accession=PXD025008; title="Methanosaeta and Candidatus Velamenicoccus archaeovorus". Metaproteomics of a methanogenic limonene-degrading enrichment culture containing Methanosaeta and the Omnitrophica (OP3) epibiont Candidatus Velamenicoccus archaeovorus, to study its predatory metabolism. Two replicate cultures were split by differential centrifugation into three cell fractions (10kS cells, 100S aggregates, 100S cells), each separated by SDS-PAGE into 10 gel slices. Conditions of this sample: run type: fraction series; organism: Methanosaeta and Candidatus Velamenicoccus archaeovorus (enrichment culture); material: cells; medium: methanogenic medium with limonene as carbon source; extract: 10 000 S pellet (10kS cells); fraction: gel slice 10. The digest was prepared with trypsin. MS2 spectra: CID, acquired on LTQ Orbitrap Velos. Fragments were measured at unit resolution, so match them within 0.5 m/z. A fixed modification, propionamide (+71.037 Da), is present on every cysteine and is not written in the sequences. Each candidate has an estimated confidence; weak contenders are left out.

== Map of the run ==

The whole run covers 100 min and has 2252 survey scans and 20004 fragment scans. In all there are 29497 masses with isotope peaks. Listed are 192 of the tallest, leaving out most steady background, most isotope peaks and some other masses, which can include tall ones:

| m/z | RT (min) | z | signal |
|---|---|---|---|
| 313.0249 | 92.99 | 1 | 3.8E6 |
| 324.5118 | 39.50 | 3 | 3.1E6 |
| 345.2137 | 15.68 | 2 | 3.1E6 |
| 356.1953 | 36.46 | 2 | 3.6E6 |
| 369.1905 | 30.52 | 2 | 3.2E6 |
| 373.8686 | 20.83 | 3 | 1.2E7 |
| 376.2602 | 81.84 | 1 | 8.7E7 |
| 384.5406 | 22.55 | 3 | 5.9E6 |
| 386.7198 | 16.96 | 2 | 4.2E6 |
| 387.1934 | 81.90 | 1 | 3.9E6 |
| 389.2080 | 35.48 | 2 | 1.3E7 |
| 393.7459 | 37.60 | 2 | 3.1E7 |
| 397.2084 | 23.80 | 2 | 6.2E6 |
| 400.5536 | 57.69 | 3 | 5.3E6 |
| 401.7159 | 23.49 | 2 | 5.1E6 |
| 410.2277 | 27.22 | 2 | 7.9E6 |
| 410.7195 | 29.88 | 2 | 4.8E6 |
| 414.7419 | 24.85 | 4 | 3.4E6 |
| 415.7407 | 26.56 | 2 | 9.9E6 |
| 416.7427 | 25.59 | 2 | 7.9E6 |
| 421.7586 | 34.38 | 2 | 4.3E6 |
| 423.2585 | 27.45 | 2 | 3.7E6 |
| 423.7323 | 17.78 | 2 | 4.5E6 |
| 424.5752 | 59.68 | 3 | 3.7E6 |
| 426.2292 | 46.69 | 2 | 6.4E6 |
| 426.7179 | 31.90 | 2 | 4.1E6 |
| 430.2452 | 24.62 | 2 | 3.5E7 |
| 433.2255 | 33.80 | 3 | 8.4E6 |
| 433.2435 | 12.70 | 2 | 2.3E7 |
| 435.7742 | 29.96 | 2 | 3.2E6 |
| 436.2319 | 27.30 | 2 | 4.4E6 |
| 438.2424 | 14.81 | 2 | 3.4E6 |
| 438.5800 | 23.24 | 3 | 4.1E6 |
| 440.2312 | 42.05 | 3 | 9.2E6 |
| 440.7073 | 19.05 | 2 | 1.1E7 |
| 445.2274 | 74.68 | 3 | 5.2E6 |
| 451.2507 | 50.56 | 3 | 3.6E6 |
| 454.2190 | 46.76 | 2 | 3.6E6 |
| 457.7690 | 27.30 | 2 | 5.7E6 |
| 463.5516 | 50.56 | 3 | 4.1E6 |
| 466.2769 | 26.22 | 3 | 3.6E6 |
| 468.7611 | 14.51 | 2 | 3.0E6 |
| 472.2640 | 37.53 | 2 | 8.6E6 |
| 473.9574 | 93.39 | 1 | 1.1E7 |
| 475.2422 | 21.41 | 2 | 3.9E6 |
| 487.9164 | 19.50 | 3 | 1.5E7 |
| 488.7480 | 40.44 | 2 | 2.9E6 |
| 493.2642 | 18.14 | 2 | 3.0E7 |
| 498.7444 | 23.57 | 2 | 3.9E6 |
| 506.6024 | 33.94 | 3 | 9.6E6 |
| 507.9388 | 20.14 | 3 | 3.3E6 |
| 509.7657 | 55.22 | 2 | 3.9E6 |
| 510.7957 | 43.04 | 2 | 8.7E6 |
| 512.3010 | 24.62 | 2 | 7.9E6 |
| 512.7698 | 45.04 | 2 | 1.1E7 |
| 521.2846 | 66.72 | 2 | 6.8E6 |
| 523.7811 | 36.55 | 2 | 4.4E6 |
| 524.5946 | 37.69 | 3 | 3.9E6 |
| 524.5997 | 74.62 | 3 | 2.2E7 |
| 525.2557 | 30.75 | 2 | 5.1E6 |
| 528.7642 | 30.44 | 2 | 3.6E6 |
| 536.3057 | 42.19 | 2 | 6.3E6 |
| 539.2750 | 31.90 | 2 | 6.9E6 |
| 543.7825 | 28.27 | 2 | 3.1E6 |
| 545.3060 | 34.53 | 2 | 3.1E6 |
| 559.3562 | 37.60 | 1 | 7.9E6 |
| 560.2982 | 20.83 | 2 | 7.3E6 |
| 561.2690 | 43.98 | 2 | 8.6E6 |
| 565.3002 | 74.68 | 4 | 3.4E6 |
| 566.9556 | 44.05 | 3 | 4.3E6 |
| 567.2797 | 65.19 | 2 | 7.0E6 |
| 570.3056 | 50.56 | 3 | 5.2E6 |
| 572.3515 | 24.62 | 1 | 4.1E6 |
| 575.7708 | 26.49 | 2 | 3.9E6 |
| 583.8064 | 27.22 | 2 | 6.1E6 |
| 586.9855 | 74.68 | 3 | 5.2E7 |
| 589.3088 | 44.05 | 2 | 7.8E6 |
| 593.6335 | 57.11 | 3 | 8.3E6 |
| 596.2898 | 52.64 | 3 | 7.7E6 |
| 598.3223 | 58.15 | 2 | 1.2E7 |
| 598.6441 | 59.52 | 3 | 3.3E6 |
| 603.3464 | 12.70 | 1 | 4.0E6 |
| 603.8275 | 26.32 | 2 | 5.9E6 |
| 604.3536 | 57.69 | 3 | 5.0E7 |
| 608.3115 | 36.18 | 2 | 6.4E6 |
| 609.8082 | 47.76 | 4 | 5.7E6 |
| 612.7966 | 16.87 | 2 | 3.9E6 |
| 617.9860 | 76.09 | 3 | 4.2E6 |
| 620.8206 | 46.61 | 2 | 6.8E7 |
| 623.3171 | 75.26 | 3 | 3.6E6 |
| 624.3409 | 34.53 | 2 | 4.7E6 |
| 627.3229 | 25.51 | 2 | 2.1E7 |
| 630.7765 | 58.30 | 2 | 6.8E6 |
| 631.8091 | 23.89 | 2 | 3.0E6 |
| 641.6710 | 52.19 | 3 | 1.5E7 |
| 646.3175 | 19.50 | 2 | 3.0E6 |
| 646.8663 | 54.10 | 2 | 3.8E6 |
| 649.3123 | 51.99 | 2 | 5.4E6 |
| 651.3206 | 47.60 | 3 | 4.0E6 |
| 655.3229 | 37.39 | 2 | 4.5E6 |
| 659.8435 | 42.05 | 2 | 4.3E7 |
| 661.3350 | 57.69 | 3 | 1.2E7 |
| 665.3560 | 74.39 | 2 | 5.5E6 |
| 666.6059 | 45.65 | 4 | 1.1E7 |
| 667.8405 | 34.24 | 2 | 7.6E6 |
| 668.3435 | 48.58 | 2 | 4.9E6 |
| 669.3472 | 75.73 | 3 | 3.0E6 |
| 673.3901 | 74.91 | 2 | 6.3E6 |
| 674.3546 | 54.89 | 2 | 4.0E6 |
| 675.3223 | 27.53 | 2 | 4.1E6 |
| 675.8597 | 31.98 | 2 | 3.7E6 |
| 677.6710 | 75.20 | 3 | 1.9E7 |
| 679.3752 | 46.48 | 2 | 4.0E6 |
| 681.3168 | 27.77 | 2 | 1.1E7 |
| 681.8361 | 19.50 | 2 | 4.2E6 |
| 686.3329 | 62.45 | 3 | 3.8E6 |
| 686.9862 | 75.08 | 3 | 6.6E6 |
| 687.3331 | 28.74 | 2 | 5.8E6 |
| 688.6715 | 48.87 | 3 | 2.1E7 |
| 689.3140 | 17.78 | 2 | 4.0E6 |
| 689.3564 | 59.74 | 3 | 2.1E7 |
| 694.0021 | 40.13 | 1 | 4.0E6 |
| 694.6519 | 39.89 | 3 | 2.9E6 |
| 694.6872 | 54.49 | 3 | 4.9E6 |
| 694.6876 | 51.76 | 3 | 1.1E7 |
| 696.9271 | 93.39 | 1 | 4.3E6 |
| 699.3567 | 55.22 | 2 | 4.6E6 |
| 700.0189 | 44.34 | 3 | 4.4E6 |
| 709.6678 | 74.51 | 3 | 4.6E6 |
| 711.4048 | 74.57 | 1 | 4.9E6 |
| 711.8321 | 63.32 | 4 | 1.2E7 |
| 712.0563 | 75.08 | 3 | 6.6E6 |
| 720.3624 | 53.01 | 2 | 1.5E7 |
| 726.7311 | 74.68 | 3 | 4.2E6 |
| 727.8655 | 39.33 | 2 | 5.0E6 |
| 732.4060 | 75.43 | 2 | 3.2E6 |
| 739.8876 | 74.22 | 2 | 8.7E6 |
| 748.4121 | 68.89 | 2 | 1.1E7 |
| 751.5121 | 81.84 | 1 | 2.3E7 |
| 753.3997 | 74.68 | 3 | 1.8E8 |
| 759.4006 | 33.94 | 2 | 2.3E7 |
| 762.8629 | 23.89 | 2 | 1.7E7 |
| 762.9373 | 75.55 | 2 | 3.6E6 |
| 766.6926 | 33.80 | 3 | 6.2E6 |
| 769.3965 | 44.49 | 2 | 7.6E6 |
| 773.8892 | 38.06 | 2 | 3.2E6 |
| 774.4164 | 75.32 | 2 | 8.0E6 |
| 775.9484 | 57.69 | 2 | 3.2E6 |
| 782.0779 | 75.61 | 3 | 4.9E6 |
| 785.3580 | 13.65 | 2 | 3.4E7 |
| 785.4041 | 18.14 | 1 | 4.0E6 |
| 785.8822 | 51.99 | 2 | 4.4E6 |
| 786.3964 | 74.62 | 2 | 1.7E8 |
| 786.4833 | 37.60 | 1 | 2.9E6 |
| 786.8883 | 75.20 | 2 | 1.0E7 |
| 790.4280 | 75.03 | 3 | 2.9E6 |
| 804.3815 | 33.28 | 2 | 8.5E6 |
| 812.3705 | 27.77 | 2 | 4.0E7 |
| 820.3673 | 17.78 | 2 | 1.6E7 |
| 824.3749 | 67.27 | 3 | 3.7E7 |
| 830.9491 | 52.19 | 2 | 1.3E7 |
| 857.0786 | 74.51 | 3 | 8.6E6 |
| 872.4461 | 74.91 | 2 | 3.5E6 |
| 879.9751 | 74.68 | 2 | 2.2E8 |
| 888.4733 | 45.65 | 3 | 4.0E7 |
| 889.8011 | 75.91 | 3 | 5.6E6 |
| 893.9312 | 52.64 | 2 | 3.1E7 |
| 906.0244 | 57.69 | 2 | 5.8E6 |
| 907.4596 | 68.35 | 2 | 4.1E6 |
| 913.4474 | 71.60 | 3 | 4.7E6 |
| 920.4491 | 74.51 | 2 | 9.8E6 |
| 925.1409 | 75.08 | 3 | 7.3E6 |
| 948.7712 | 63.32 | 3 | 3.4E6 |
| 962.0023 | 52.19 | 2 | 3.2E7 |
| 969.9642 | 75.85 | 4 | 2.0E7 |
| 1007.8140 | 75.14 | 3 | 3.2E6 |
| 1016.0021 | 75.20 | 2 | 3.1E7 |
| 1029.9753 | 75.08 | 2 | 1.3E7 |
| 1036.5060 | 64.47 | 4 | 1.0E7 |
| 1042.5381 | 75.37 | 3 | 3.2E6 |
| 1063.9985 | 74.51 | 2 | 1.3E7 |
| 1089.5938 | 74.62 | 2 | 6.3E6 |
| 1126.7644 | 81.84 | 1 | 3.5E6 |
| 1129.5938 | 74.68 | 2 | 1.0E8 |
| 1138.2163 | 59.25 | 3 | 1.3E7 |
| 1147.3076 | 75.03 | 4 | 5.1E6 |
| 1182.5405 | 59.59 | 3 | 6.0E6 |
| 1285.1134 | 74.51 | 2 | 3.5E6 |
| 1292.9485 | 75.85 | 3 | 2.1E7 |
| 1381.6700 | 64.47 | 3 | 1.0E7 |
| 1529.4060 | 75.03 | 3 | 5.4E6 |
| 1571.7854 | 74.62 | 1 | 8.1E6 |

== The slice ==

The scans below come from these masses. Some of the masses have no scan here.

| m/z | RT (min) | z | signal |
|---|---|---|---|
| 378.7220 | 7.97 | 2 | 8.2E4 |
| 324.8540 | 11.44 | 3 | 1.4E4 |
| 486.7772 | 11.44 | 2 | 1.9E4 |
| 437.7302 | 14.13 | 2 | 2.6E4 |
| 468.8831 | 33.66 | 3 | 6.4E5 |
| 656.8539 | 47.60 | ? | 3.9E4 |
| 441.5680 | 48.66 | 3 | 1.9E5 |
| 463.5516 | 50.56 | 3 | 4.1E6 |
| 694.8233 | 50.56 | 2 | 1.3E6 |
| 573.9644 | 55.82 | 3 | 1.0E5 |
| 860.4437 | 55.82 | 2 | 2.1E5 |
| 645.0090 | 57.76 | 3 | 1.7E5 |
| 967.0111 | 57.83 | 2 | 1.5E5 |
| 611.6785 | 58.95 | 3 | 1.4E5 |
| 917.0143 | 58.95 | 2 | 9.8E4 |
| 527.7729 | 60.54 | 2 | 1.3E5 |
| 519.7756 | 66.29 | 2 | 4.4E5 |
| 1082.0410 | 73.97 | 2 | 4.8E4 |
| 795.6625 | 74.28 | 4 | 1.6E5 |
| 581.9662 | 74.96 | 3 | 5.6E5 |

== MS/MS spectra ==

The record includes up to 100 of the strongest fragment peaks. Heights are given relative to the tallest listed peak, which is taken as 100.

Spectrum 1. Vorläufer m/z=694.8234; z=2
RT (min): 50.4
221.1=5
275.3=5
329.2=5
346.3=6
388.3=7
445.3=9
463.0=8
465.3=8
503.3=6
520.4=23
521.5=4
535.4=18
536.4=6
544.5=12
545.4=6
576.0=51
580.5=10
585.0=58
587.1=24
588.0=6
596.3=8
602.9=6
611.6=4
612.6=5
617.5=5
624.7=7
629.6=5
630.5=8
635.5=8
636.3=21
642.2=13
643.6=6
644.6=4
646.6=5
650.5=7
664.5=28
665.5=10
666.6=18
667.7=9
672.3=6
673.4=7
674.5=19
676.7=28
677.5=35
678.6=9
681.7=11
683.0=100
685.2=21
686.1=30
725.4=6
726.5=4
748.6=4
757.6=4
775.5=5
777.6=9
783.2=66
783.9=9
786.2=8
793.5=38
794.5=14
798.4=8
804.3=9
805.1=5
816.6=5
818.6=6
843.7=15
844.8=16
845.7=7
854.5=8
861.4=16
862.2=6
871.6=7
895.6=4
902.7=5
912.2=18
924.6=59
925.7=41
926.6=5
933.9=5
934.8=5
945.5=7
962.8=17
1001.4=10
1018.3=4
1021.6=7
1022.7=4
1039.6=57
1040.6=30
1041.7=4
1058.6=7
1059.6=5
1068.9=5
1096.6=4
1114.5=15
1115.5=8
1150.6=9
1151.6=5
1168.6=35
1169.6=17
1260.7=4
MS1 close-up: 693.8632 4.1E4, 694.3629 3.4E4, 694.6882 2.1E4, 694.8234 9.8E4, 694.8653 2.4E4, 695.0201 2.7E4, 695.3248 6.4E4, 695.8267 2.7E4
Candidate peptides:
  GYEDMEEFLKK (0.99)
Assigned peaks: 275.3 y2, 465.3 b4, 520.4 y8²⁺, 535.4 y4, 536.4 y4 iso1, 576.0 y9-H2O²⁺, 585.0 y9²⁺, 596.3 b5, 664.5 y5, 665.5 y5 iso1, 666.6 y10²⁺, 686.1 precursor-H2O²⁺, 725.4 b6, 775.5 y6-H2O, 793.5 y6, 794.5 y6 iso1, 854.5 b7, 924.6 y7, 925.7 y7 iso1, 1001.4 b8, 1021.6 y8-H2O, 1039.6 y8, 1040.6 y8 iso1, 1096.6 b9-H2O, 1114.5 b9, 1115.5 b9 iso1, 1150.6 y9-H2O, 1168.6 y9, 1169.6 y9 iso1

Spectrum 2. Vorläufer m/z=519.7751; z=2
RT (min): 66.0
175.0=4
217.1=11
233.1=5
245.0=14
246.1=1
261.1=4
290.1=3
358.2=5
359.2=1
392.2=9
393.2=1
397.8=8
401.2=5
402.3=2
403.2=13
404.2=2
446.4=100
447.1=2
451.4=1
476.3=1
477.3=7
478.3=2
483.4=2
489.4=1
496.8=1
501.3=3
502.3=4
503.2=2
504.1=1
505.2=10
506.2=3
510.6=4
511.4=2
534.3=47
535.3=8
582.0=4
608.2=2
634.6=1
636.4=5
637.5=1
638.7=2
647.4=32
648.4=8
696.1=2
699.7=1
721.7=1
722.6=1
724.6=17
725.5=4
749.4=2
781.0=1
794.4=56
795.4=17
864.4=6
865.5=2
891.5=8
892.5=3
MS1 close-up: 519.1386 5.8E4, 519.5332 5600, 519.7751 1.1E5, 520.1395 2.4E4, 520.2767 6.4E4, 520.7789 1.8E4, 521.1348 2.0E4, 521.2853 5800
Candidate peptides:
  FPFLMIDR (0.99)
Assigned peaks: 175.0 y1, 217.1 a2, 245.0 b2, 290.1 y2, 392.2 b3, 393.2 b3 iso1, 397.8 y6²⁺, 403.2 y3, 404.2 y3 iso1, 446.4 y7²⁺, 477.3 a4, 505.2 b4, 506.2 b4 iso1, 534.3 y4, 535.3 y4 iso1, 636.4 b5, 637.5 b5 iso1, 647.4 y5, 648.4 y5 iso1, 749.4 b6, 794.4 y6, 795.4 y6 iso1, 864.4 b7, 865.5 b7 iso1, 891.5 y7, 892.5 y7 iso1

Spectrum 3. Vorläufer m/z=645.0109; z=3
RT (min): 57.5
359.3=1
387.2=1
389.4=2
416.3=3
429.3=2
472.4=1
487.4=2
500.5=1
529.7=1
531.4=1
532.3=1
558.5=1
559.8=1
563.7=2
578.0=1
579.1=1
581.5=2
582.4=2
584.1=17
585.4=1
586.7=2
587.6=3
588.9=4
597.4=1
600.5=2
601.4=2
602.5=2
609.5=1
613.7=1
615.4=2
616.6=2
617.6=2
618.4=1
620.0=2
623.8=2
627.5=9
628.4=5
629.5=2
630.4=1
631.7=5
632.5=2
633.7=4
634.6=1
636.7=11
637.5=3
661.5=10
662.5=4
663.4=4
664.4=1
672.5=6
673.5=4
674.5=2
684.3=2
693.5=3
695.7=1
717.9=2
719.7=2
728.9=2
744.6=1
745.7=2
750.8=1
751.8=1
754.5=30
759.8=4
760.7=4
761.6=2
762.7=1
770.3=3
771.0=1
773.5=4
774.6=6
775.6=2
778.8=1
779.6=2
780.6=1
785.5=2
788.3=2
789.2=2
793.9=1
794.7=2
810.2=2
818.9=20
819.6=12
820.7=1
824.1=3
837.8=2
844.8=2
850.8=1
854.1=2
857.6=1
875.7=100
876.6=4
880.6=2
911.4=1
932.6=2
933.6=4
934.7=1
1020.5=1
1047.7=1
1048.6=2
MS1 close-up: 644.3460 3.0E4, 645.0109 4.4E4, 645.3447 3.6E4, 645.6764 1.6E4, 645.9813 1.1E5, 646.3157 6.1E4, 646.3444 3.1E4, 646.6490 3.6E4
Candidate peptides:
  YNVTAIVDGGGLTGQAGALR (0.99)
Assigned peaks: 416.3 y4, 615.4 y6, 627.5 y14-H2O²⁺, 636.7 y14²⁺, 672.5 y7, 773.5 y8, 819.6 y18-H2O²⁺, 933.6 b9, 934.7 b9 iso1

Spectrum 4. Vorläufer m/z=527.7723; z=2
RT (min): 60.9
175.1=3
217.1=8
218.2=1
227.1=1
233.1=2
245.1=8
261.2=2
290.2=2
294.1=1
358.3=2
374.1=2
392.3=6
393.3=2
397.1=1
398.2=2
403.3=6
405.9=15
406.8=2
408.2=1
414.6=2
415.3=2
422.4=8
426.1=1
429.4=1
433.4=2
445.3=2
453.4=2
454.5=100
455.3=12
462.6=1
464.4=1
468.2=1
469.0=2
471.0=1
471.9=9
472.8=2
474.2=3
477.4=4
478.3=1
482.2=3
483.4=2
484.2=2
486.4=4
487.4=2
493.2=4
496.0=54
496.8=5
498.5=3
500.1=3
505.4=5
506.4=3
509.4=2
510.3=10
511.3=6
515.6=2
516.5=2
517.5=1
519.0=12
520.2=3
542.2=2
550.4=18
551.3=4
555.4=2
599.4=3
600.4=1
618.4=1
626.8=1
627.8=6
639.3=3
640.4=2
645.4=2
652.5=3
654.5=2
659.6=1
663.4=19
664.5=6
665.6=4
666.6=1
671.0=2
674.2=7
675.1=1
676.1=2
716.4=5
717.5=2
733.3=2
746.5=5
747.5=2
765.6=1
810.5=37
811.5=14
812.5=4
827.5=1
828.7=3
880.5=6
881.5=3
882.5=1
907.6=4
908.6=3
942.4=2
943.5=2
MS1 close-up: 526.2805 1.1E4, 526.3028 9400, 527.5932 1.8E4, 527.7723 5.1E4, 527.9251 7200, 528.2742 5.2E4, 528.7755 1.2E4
Compared with scan 2, the neutral mass is about 15.99 Da heavier. Shared peaks include scan 2's b3, b4, y1, y2 and y3. Moved by the same mass: scan 2's b5 to 652.5, b7 to 880.5, y4 to 550.4, y5 to 663.4, y6 to 810.5.
Candidate peptides:
  FPFLM[+15.9949]IDR (0.99)
Assigned peaks: 175.1 y1, 290.2 y2, 392.3 b3, 393.3 b3 iso1, 403.3 y3, 405.9 y6²⁺, 454.5 y7²⁺, 505.4 b4, 519.0 precursor-H2O²⁺, 550.4 y4, 551.3 y4 iso1, 645.4 y5-H2O, 652.5 b5, 663.4 y5, 664.5 y5 iso1, 810.5 y6, 811.5 y6 iso1, 880.5 b7, 881.5 b7 iso1, 907.6 y7, 908.6 y7 iso1

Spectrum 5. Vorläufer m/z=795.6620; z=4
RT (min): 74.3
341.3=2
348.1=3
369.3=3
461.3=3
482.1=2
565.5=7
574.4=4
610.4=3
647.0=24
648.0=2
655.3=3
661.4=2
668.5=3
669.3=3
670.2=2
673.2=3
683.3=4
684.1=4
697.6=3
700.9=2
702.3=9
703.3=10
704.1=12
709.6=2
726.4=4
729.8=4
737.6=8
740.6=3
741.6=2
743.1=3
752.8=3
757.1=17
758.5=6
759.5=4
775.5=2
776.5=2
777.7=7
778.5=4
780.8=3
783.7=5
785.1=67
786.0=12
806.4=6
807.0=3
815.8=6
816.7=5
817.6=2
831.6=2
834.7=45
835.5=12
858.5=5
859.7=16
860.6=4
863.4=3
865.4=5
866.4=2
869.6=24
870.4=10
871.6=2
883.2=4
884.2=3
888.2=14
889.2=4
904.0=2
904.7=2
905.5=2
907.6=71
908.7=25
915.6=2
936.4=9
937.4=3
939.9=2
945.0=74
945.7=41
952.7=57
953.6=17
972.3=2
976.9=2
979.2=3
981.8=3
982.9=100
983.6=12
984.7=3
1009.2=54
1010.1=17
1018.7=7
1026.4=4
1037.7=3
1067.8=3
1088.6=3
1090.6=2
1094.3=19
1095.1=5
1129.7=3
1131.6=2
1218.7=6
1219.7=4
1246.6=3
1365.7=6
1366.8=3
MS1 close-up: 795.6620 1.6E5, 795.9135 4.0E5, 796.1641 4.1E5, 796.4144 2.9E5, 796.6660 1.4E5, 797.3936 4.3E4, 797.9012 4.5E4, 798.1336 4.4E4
Candidate peptides:
  AYILLDQSADKFFVYLYPQNESADLKK (0.99)
Assigned peaks: 348.1 b3, 461.3 b4, 647.0 y11²⁺, 703.3 y12²⁺, 757.1 b13²⁺, 785.1 y13²⁺, 834.7 y14²⁺, 869.6 y22³⁺, 888.2 b15²⁺, 907.6 y23³⁺ or y15²⁺, 982.9 y25³⁺, 1090.6 b10, 1094.3 y18-H2O²⁺, 1218.7 b11, 1219.7 b11 iso1, 1365.7 b12, 1366.8 b12 iso1

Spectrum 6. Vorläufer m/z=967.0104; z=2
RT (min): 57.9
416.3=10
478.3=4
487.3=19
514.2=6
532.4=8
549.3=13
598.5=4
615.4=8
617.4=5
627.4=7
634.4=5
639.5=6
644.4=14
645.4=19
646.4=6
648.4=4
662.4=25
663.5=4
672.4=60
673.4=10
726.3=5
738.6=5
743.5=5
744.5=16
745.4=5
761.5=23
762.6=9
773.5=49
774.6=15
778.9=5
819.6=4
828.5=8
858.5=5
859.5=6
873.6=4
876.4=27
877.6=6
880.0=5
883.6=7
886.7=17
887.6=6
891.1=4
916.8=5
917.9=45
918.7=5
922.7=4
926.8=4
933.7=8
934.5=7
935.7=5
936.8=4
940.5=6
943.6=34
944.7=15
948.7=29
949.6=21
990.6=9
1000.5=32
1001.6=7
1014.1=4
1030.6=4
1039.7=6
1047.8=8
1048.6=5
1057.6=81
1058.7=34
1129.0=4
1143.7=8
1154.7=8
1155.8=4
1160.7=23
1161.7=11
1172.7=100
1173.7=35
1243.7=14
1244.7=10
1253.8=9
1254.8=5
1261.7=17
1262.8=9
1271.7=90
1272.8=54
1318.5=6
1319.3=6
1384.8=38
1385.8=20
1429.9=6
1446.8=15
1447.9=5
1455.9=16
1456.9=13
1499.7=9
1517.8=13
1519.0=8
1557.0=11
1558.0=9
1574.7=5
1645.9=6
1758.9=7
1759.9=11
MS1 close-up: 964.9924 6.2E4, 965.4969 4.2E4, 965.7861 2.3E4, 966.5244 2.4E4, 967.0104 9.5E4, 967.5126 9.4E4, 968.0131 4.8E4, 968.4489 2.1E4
The same neutral mass as scan 3, in a different charge state and at about the same time. The peaks in common include that scan's b9, y4, y6, y7 and y8.
Candidate peptides:
  YNVTAIVDGGGLTGQAGALR (0.99)
Assigned peaks: 416.3 y4, 478.3 b4, 487.3 y5, 532.4 b5-NH3, 549.3 b5, 615.4 y6, 634.4 a6, 644.4 b6-H2O, 645.4 b6-NH3, 646.4 b6-NH3 iso1, 662.4 b6, 663.5 b6 iso1, 672.4 y7, 673.4 y7 iso1, 743.5 b7-H2O, 744.5 b7-NH3, 745.4 b7-NH3 iso1, 761.5 b7, 762.6 b7 iso1, 773.5 y8, 774.6 y8 iso1, 828.5 y18²⁺, 858.5 b8-H2O, 859.5 b8-NH3, 876.4 b8, 886.7 y9, 887.6 y9 iso1, 933.7 b9, 943.6 y10, 944.7 y10 iso1, 990.6 b10, 1000.5 y11, 1001.6 y11 iso1, 1030.6 b11-NH3, 1039.7 y12-H2O, 1057.6 y12, 1058.7 y12 iso1, 1143.7 b12-NH3, 1154.7 y13-H2O, 1155.8 y13-H2O iso1, 1160.7 b12, 1161.7 b12 iso1, 1172.7 y13, 1173.7 y13 iso1, 1243.7 b13-H2O, 1261.7 b13, 1262.8 b13 iso1, 1271.7 y14, 1272.8 y14 iso1, 1384.8 y15, 1385.8 y15 iso1, 1446.8 b15, 1447.9 b15 iso1, 1455.9 y16, 1456.9 y16 iso1, 1499.7 b16-H2O, 1517.8 b16, 1519.0 b16 iso1, 1557.0 y17, 1558.0 y17 iso1, 1645.9 b18, 1758.9 b19

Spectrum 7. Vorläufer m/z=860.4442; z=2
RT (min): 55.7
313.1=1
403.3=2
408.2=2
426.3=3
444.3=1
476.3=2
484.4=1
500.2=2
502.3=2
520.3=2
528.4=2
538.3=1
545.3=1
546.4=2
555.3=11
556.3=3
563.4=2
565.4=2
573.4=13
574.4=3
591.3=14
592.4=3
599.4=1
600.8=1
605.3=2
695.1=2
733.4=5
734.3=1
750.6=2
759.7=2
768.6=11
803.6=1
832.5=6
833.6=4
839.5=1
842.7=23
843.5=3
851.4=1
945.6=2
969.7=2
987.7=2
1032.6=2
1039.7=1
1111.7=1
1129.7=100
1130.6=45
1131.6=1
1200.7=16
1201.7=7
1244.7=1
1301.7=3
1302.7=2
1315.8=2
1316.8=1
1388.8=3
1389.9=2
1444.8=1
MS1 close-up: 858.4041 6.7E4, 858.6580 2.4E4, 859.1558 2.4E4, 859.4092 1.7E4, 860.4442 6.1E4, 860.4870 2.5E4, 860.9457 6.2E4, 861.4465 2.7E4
Candidate peptides:
  ALFSTAPSLVQEAEEK (0.99)
Assigned peaks: 476.3 y4, 565.4 y10²⁺, 573.4 b6-H2O, 574.4 b6-H2O iso1, 591.3 b6, 592.4 b6 iso1, 605.3 y5, 695.1 y13²⁺, 733.4 y6, 734.3 y6 iso1, 768.6 y14²⁺, 832.5 y7, 833.6 y7 iso1, 969.7 b10-H2O, 987.7 b10, 1032.6 y9, 1129.7 y10, 1130.6 y10 iso1, 1200.7 y11, 1201.7 y11 iso1, 1244.7 b12, 1301.7 y12, 1302.7 y12 iso1, 1315.8 b13, 1316.8 b13 iso1, 1388.8 y13, 1389.9 y13 iso1, 1444.8 b14

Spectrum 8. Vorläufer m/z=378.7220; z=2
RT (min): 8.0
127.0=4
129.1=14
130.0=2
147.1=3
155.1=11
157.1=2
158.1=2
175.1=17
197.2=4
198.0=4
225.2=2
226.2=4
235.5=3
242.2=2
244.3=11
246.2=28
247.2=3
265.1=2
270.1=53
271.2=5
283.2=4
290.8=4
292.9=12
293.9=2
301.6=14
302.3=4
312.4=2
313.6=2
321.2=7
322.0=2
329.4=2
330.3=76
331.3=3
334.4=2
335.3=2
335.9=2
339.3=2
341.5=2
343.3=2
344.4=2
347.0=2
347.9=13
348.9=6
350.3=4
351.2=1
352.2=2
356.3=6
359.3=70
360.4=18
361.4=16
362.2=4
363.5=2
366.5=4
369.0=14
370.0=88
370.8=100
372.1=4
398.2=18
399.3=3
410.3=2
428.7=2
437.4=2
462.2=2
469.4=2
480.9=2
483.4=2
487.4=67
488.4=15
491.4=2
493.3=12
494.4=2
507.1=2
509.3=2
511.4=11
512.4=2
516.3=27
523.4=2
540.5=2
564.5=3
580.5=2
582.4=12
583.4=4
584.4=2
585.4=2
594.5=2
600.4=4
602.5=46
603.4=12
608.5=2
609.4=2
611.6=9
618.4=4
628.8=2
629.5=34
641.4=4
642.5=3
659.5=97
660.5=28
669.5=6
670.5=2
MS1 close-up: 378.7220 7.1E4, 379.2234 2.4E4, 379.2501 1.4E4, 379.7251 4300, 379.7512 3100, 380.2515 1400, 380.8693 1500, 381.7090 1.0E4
Candidate peptides:
  PGDKLAR (0.99)
Assigned peaks: 127.0 a2, 155.1 b2, 175.1 y1, 244.3 y4²⁺, 246.2 y2, 270.1 b3, 292.9 y5-H2O²⁺, 330.3 y6²⁺, 359.3 y3, 360.4 y3 iso1, 370.0 precursor-H2O²⁺, 398.2 b4, 399.3 b4 iso1, 487.4 y4, 488.4 y4 iso1, 493.3 b5-H2O, 511.4 b5, 512.4 b5 iso1, 582.4 b6, 583.4 b6 iso1, 585.4 y5-NH3, 602.5 y5, 603.4 y5 iso1, 641.4 y6-H2O, 659.5 y6, 660.5 y6 iso1

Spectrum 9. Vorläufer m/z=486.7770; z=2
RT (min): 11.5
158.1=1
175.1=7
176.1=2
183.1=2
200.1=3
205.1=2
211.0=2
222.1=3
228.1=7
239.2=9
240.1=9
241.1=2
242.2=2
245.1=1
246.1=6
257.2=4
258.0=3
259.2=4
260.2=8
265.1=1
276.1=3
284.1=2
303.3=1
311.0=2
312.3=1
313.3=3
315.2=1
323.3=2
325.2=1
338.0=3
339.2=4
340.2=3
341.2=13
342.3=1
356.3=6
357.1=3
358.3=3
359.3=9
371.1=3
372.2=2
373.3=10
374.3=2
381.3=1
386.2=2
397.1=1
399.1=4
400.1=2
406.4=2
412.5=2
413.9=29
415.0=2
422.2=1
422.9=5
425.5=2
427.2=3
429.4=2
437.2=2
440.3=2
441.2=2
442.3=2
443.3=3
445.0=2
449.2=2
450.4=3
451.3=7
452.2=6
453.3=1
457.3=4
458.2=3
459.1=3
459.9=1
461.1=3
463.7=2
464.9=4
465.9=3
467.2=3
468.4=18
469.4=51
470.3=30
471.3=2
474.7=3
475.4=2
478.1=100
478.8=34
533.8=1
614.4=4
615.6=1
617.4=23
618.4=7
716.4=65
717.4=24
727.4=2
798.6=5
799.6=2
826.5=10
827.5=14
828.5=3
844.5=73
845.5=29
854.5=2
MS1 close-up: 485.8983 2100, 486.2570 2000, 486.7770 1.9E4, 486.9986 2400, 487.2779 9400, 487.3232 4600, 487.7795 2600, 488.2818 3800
Candidate peptides:
  KQVEEIAR (0.99)
Assigned peaks: 175.1 y1, 239.2 b2-H2O, 240.1 b2-NH3, 246.1 y2, 257.2 b2, 339.2 b3-NH3, 341.2 y3-H2O, 356.3 b3, 359.3 y3, 413.9 y7-H2O²⁺, 457.3 a4, 467.2 b4-H2O, 478.1 precursor-H2O²⁺, 614.4 b5, 615.6 b5 iso1, 617.4 y5, 618.4 y5 iso1, 716.4 y6, 717.4 y6 iso1, 727.4 b6, 826.5 y7-H2O, 827.5 y7-NH3, 828.5 y7-NH3 iso1, 844.5 y7, 845.5 y7 iso1

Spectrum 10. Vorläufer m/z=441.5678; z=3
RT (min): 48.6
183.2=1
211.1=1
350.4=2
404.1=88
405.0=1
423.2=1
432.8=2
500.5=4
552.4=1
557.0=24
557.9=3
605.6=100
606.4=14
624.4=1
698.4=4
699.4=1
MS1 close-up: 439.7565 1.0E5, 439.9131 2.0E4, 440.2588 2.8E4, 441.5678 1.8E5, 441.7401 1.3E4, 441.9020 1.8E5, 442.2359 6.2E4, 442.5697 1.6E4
Candidate peptides:
  IPIYHFDVYR (0.99)
Assigned peaks: 350.4 y5²⁺, 404.1 y9³⁺, 500.5 y7²⁺, 557.0 y8²⁺, 605.6 y9²⁺, 624.4 b5

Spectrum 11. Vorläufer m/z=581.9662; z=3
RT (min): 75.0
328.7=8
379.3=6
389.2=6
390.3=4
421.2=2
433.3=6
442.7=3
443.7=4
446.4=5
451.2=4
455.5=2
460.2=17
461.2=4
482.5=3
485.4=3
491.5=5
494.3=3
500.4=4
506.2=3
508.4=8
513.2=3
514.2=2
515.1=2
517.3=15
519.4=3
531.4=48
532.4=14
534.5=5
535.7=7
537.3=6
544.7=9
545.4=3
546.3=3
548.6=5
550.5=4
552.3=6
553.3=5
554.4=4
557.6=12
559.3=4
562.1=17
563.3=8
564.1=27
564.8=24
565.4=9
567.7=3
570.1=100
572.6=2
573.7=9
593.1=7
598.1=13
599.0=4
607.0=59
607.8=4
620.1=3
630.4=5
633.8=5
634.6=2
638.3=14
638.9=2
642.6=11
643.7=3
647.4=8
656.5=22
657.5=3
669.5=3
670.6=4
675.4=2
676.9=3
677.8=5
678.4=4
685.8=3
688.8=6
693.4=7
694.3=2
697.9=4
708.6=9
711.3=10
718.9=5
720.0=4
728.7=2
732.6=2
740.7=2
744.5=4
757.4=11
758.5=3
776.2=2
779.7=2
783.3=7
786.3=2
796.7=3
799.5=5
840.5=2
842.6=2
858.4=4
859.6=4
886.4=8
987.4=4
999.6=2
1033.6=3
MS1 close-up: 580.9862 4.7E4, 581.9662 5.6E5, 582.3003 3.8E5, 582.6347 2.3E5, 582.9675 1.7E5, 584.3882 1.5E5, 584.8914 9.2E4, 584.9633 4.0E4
Candidate peptides:
  EGYTFLFETPLEGLK (0.99)
Assigned peaks: 328.7 y6²⁺, 451.2 b4, 517.3 y9²⁺, 544.7 b9²⁺, 559.3 y5, 564.8 y10-H2O²⁺, 573.7 y10²⁺, 638.3 y6-H2O or y11-H2O²⁺, 647.4 y11²⁺, 656.5 y6, 657.5 y6 iso1, 693.4 b6-H2O, 694.3 b6-H2O iso1, 711.3 b6, 757.4 y7, 758.5 y7 iso1, 858.4 b7, 886.4 y8, 987.4 b8, 1033.6 y9

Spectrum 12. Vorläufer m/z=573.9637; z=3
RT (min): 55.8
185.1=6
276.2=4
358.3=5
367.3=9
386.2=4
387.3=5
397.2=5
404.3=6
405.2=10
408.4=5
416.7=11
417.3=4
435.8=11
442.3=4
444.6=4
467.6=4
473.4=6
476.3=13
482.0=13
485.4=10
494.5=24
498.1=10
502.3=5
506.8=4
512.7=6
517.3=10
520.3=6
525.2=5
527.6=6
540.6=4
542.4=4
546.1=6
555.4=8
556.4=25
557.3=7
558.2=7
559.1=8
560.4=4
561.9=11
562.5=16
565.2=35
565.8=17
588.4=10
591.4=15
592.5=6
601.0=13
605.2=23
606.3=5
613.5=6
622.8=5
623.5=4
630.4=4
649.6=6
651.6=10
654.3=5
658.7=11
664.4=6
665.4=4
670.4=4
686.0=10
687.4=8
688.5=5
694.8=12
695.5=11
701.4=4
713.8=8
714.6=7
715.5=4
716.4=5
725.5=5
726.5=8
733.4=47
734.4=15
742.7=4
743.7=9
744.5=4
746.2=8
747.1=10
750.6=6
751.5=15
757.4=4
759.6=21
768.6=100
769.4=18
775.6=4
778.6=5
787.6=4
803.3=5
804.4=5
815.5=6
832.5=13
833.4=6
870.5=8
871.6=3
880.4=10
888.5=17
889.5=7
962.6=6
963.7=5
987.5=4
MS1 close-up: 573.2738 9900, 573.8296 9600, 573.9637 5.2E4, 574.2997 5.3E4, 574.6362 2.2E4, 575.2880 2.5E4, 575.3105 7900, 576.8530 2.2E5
The same neutral mass as scan 7, in a different charge state and at about the same time. Recurring here: that scan's b10, y4, y5, y6, y7, y10²⁺, y13²⁺ and y14²⁺.
Candidate peptides:
  ALFSTAPSLVQEAEEK (0.99)
Assigned peaks: 185.1 b2, 276.2 y2, 367.3 y6²⁺, 405.2 y3, 435.8 b9-H2O²⁺, 476.3 y4, 485.4 b10-H2O²⁺, 494.5 b10²⁺, 502.3 b5-H2O, 520.3 b5, 556.4 y10-H2O²⁺, 565.2 y10²⁺, 591.4 b6, 592.5 b6 iso1, 601.0 y11²⁺, 605.2 y5, 606.3 y5 iso1, 651.6 y12²⁺, 658.7 b13²⁺, 670.4 b7-H2O, 686.0 y13-H2O²⁺, 694.8 y13²⁺, 716.4 y6-NH3, 733.4 y6, 734.4 y6 iso1, 768.6 y14²⁺, 832.5 y7, 833.4 y7 iso1, 870.5 b9-H2O, 871.6 b9-H2O iso1, 888.5 b9, 889.5 b9 iso1, 987.5 b10

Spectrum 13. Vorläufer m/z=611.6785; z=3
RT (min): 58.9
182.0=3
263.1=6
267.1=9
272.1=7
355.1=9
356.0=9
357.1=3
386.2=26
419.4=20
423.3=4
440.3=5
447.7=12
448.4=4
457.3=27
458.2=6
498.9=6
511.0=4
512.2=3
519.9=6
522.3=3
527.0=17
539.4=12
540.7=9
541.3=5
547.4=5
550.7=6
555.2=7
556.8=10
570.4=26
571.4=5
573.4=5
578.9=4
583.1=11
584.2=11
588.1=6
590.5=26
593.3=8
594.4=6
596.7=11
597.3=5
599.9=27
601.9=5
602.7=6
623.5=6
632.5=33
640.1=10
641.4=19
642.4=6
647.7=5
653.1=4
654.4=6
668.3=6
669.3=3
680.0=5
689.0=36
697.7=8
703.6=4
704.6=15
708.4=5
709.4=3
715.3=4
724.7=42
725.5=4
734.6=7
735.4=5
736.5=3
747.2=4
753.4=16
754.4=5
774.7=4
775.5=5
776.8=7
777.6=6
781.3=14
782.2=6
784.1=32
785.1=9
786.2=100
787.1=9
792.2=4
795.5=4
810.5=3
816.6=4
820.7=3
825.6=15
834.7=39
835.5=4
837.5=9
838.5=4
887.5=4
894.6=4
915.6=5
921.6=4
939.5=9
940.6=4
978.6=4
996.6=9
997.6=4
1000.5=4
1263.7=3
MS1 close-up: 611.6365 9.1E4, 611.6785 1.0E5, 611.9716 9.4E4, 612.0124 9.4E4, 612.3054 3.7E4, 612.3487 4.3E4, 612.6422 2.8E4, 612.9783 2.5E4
Candidate peptides:
  QLVVVDVGEGPVALANPR (0.99)
Assigned peaks: 386.2 y3, 419.4 y8²⁺, 423.3 b4-NH3, 447.7 y9²⁺, 457.3 y4, 458.2 y4 iso1, 498.9 b10²⁺, 522.3 b5-NH3, 539.4 b5, 540.7 y11²⁺, 547.4 b11²⁺, 570.4 y5, 571.4 y5 iso1, 590.5 y12²⁺, 596.7 b12²⁺, 632.5 b13²⁺, 641.4 y6, 642.4 y6 iso1, 654.4 b6, 689.0 b14²⁺, 697.7 y14²⁺, 724.7 b15²⁺, 753.4 b7, 754.4 b7 iso1, 781.3 b16²⁺, 810.5 b8, 837.5 y8, 838.5 y8 iso1, 894.6 y9, 921.6 b9-H2O, 939.5 b9, 940.6 b9 iso1, 978.6 b10-H2O, 996.6 b10, 997.6 b10 iso1, 1263.7 b13

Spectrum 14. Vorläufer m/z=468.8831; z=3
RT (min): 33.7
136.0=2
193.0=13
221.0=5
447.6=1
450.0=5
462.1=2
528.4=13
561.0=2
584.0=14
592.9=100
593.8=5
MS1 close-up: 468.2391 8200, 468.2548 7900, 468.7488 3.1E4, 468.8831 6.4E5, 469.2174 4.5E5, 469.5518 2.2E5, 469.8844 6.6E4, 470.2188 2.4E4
Candidate peptides:
  GYEDM[+15.9949]EEFLKK (0.60)
  something else (0.40)
Assigned peaks: 136.0 Imm-Y, 193.0 a2, 221.0 b2, 450.0 y10³⁺, 528.4 y8²⁺, 584.0 y9-H2O²⁺, 592.9 y9²⁺

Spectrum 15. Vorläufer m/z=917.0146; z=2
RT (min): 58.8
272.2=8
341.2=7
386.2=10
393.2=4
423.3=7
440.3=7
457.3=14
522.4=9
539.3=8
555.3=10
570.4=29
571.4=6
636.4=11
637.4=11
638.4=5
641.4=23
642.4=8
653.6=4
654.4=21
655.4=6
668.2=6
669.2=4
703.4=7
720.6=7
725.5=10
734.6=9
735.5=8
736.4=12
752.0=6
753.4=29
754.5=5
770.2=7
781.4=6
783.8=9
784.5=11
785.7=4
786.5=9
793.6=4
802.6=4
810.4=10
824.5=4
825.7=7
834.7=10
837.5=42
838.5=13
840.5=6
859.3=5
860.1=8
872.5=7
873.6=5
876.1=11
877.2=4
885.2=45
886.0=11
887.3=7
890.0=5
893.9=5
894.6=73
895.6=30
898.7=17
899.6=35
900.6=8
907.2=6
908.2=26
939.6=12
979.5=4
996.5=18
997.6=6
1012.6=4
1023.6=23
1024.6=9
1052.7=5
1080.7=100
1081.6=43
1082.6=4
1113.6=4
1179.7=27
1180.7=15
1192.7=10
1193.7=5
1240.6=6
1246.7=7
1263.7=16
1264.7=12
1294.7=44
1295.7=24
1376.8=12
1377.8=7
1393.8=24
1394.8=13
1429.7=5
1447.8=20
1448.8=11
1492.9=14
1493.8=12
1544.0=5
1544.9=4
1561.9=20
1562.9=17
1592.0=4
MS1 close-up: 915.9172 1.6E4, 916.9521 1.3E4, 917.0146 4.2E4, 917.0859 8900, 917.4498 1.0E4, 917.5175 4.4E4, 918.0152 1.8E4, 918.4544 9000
The same neutral mass as scan 13, in a different charge state and at about the same time. Recurring here: that scan's b10, b13, y3, y4, y5, y6, y8 and y9.
Candidate peptides:
  QLVVVDVGEGPVALANPR (0.99)
Assigned peaks: 272.2 y2, 341.2 b3, 386.2 y3, 423.3 b4-NH3, 457.3 y4, 522.4 b5-NH3, 539.3 b5, 570.4 y5, 571.4 y5 iso1, 636.4 b6-H2O, 641.4 y6, 642.4 y6 iso1, 654.4 b6, 655.4 b6 iso1, 725.5 a7, 736.4 b7-NH3, 753.4 b7, 754.5 b7 iso1, 793.6 b8-NH3, 810.4 b8, 837.5 y8, 838.5 y8 iso1, 894.6 y9, 895.6 y9 iso1, 908.2 precursor-H2O²⁺, 939.6 b9, 979.5 b10-NH3, 996.5 b10, 997.6 b10 iso1, 1023.6 y10, 1024.6 y10 iso1, 1080.7 y11, 1081.6 y11 iso1, 1179.7 y12, 1180.7 y12 iso1, 1192.7 b12, 1193.7 b12 iso1, 1246.7 b13-NH3, 1263.7 b13, 1264.7 b13 iso1, 1294.7 y13, 1295.7 y13 iso1, 1376.8 b14, 1377.8 b14 iso1, 1393.8 y14, 1394.8 y14 iso1, 1429.7 b15-H2O, 1447.8 b15, 1448.8 b15 iso1, 1492.9 y15, 1493.8 y15 iso1, 1561.9 b16, 1562.9 b16 iso1, 1592.0 y16

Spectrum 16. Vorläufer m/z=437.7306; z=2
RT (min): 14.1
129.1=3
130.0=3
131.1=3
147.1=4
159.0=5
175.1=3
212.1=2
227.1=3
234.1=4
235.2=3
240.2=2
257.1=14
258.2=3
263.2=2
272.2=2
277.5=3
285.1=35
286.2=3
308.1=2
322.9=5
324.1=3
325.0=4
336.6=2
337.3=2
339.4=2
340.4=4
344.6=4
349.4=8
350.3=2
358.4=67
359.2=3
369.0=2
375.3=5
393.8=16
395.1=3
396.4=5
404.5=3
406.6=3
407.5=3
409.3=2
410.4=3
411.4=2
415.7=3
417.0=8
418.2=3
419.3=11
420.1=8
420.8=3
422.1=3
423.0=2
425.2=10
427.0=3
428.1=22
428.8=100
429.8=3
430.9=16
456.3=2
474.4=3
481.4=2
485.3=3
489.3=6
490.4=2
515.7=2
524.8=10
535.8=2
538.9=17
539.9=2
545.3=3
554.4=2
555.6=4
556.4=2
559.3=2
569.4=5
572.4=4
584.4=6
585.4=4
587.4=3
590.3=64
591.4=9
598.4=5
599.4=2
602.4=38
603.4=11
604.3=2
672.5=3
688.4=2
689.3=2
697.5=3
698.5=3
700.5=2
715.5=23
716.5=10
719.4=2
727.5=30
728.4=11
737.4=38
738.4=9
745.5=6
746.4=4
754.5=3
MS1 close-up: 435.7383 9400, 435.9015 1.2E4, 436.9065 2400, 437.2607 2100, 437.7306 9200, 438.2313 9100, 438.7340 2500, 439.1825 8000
Candidate peptides:
  HFTNLSR (0.55)
  something else (0.45)
Assigned peaks: 175.1 y1, 257.1 a2, 285.1 b2, 358.4 a3, 375.3 y3, 428.8 precursor-H2O²⁺, 489.3 y4, 490.4 y4 iso1, 572.4 y5-H2O, 590.3 y5, 591.4 y5 iso1, 700.5 b6, 719.4 y6-H2O, 737.4 y6, 738.4 y6 iso1

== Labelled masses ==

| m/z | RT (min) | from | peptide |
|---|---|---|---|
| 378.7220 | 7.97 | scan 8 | PGDKLAR |
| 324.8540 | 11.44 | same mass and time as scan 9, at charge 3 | KQVEEIAR |
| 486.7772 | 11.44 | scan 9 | KQVEEIAR |
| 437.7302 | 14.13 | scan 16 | HFTNLSR (uncertain) |
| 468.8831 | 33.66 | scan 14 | GYEDM[+15.9949]EEFLKK (uncertain) |
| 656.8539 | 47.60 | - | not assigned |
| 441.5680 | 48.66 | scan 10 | IPIYHFDVYR |
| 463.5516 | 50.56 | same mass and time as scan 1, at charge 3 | GYEDMEEFLKK |
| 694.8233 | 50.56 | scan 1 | GYEDMEEFLKK |
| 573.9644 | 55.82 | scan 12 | ALFSTAPSLVQEAEEK |
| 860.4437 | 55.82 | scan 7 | ALFSTAPSLVQEAEEK |
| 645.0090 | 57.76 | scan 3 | YNVTAIVDGGGLTGQAGALR |
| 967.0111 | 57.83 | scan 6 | YNVTAIVDGGGLTGQAGALR |
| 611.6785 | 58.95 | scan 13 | QLVVVDVGEGPVALANPR |
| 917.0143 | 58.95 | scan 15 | QLVVVDVGEGPVALANPR |
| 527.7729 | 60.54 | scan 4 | FPFLM[+15.9949]IDR |
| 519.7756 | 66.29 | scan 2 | FPFLMIDR |
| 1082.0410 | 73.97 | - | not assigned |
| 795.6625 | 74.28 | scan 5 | AYILLDQSADKFFVYLYPQNESADLKK |
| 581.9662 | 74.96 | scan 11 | EGYTFLFETPLEGLK |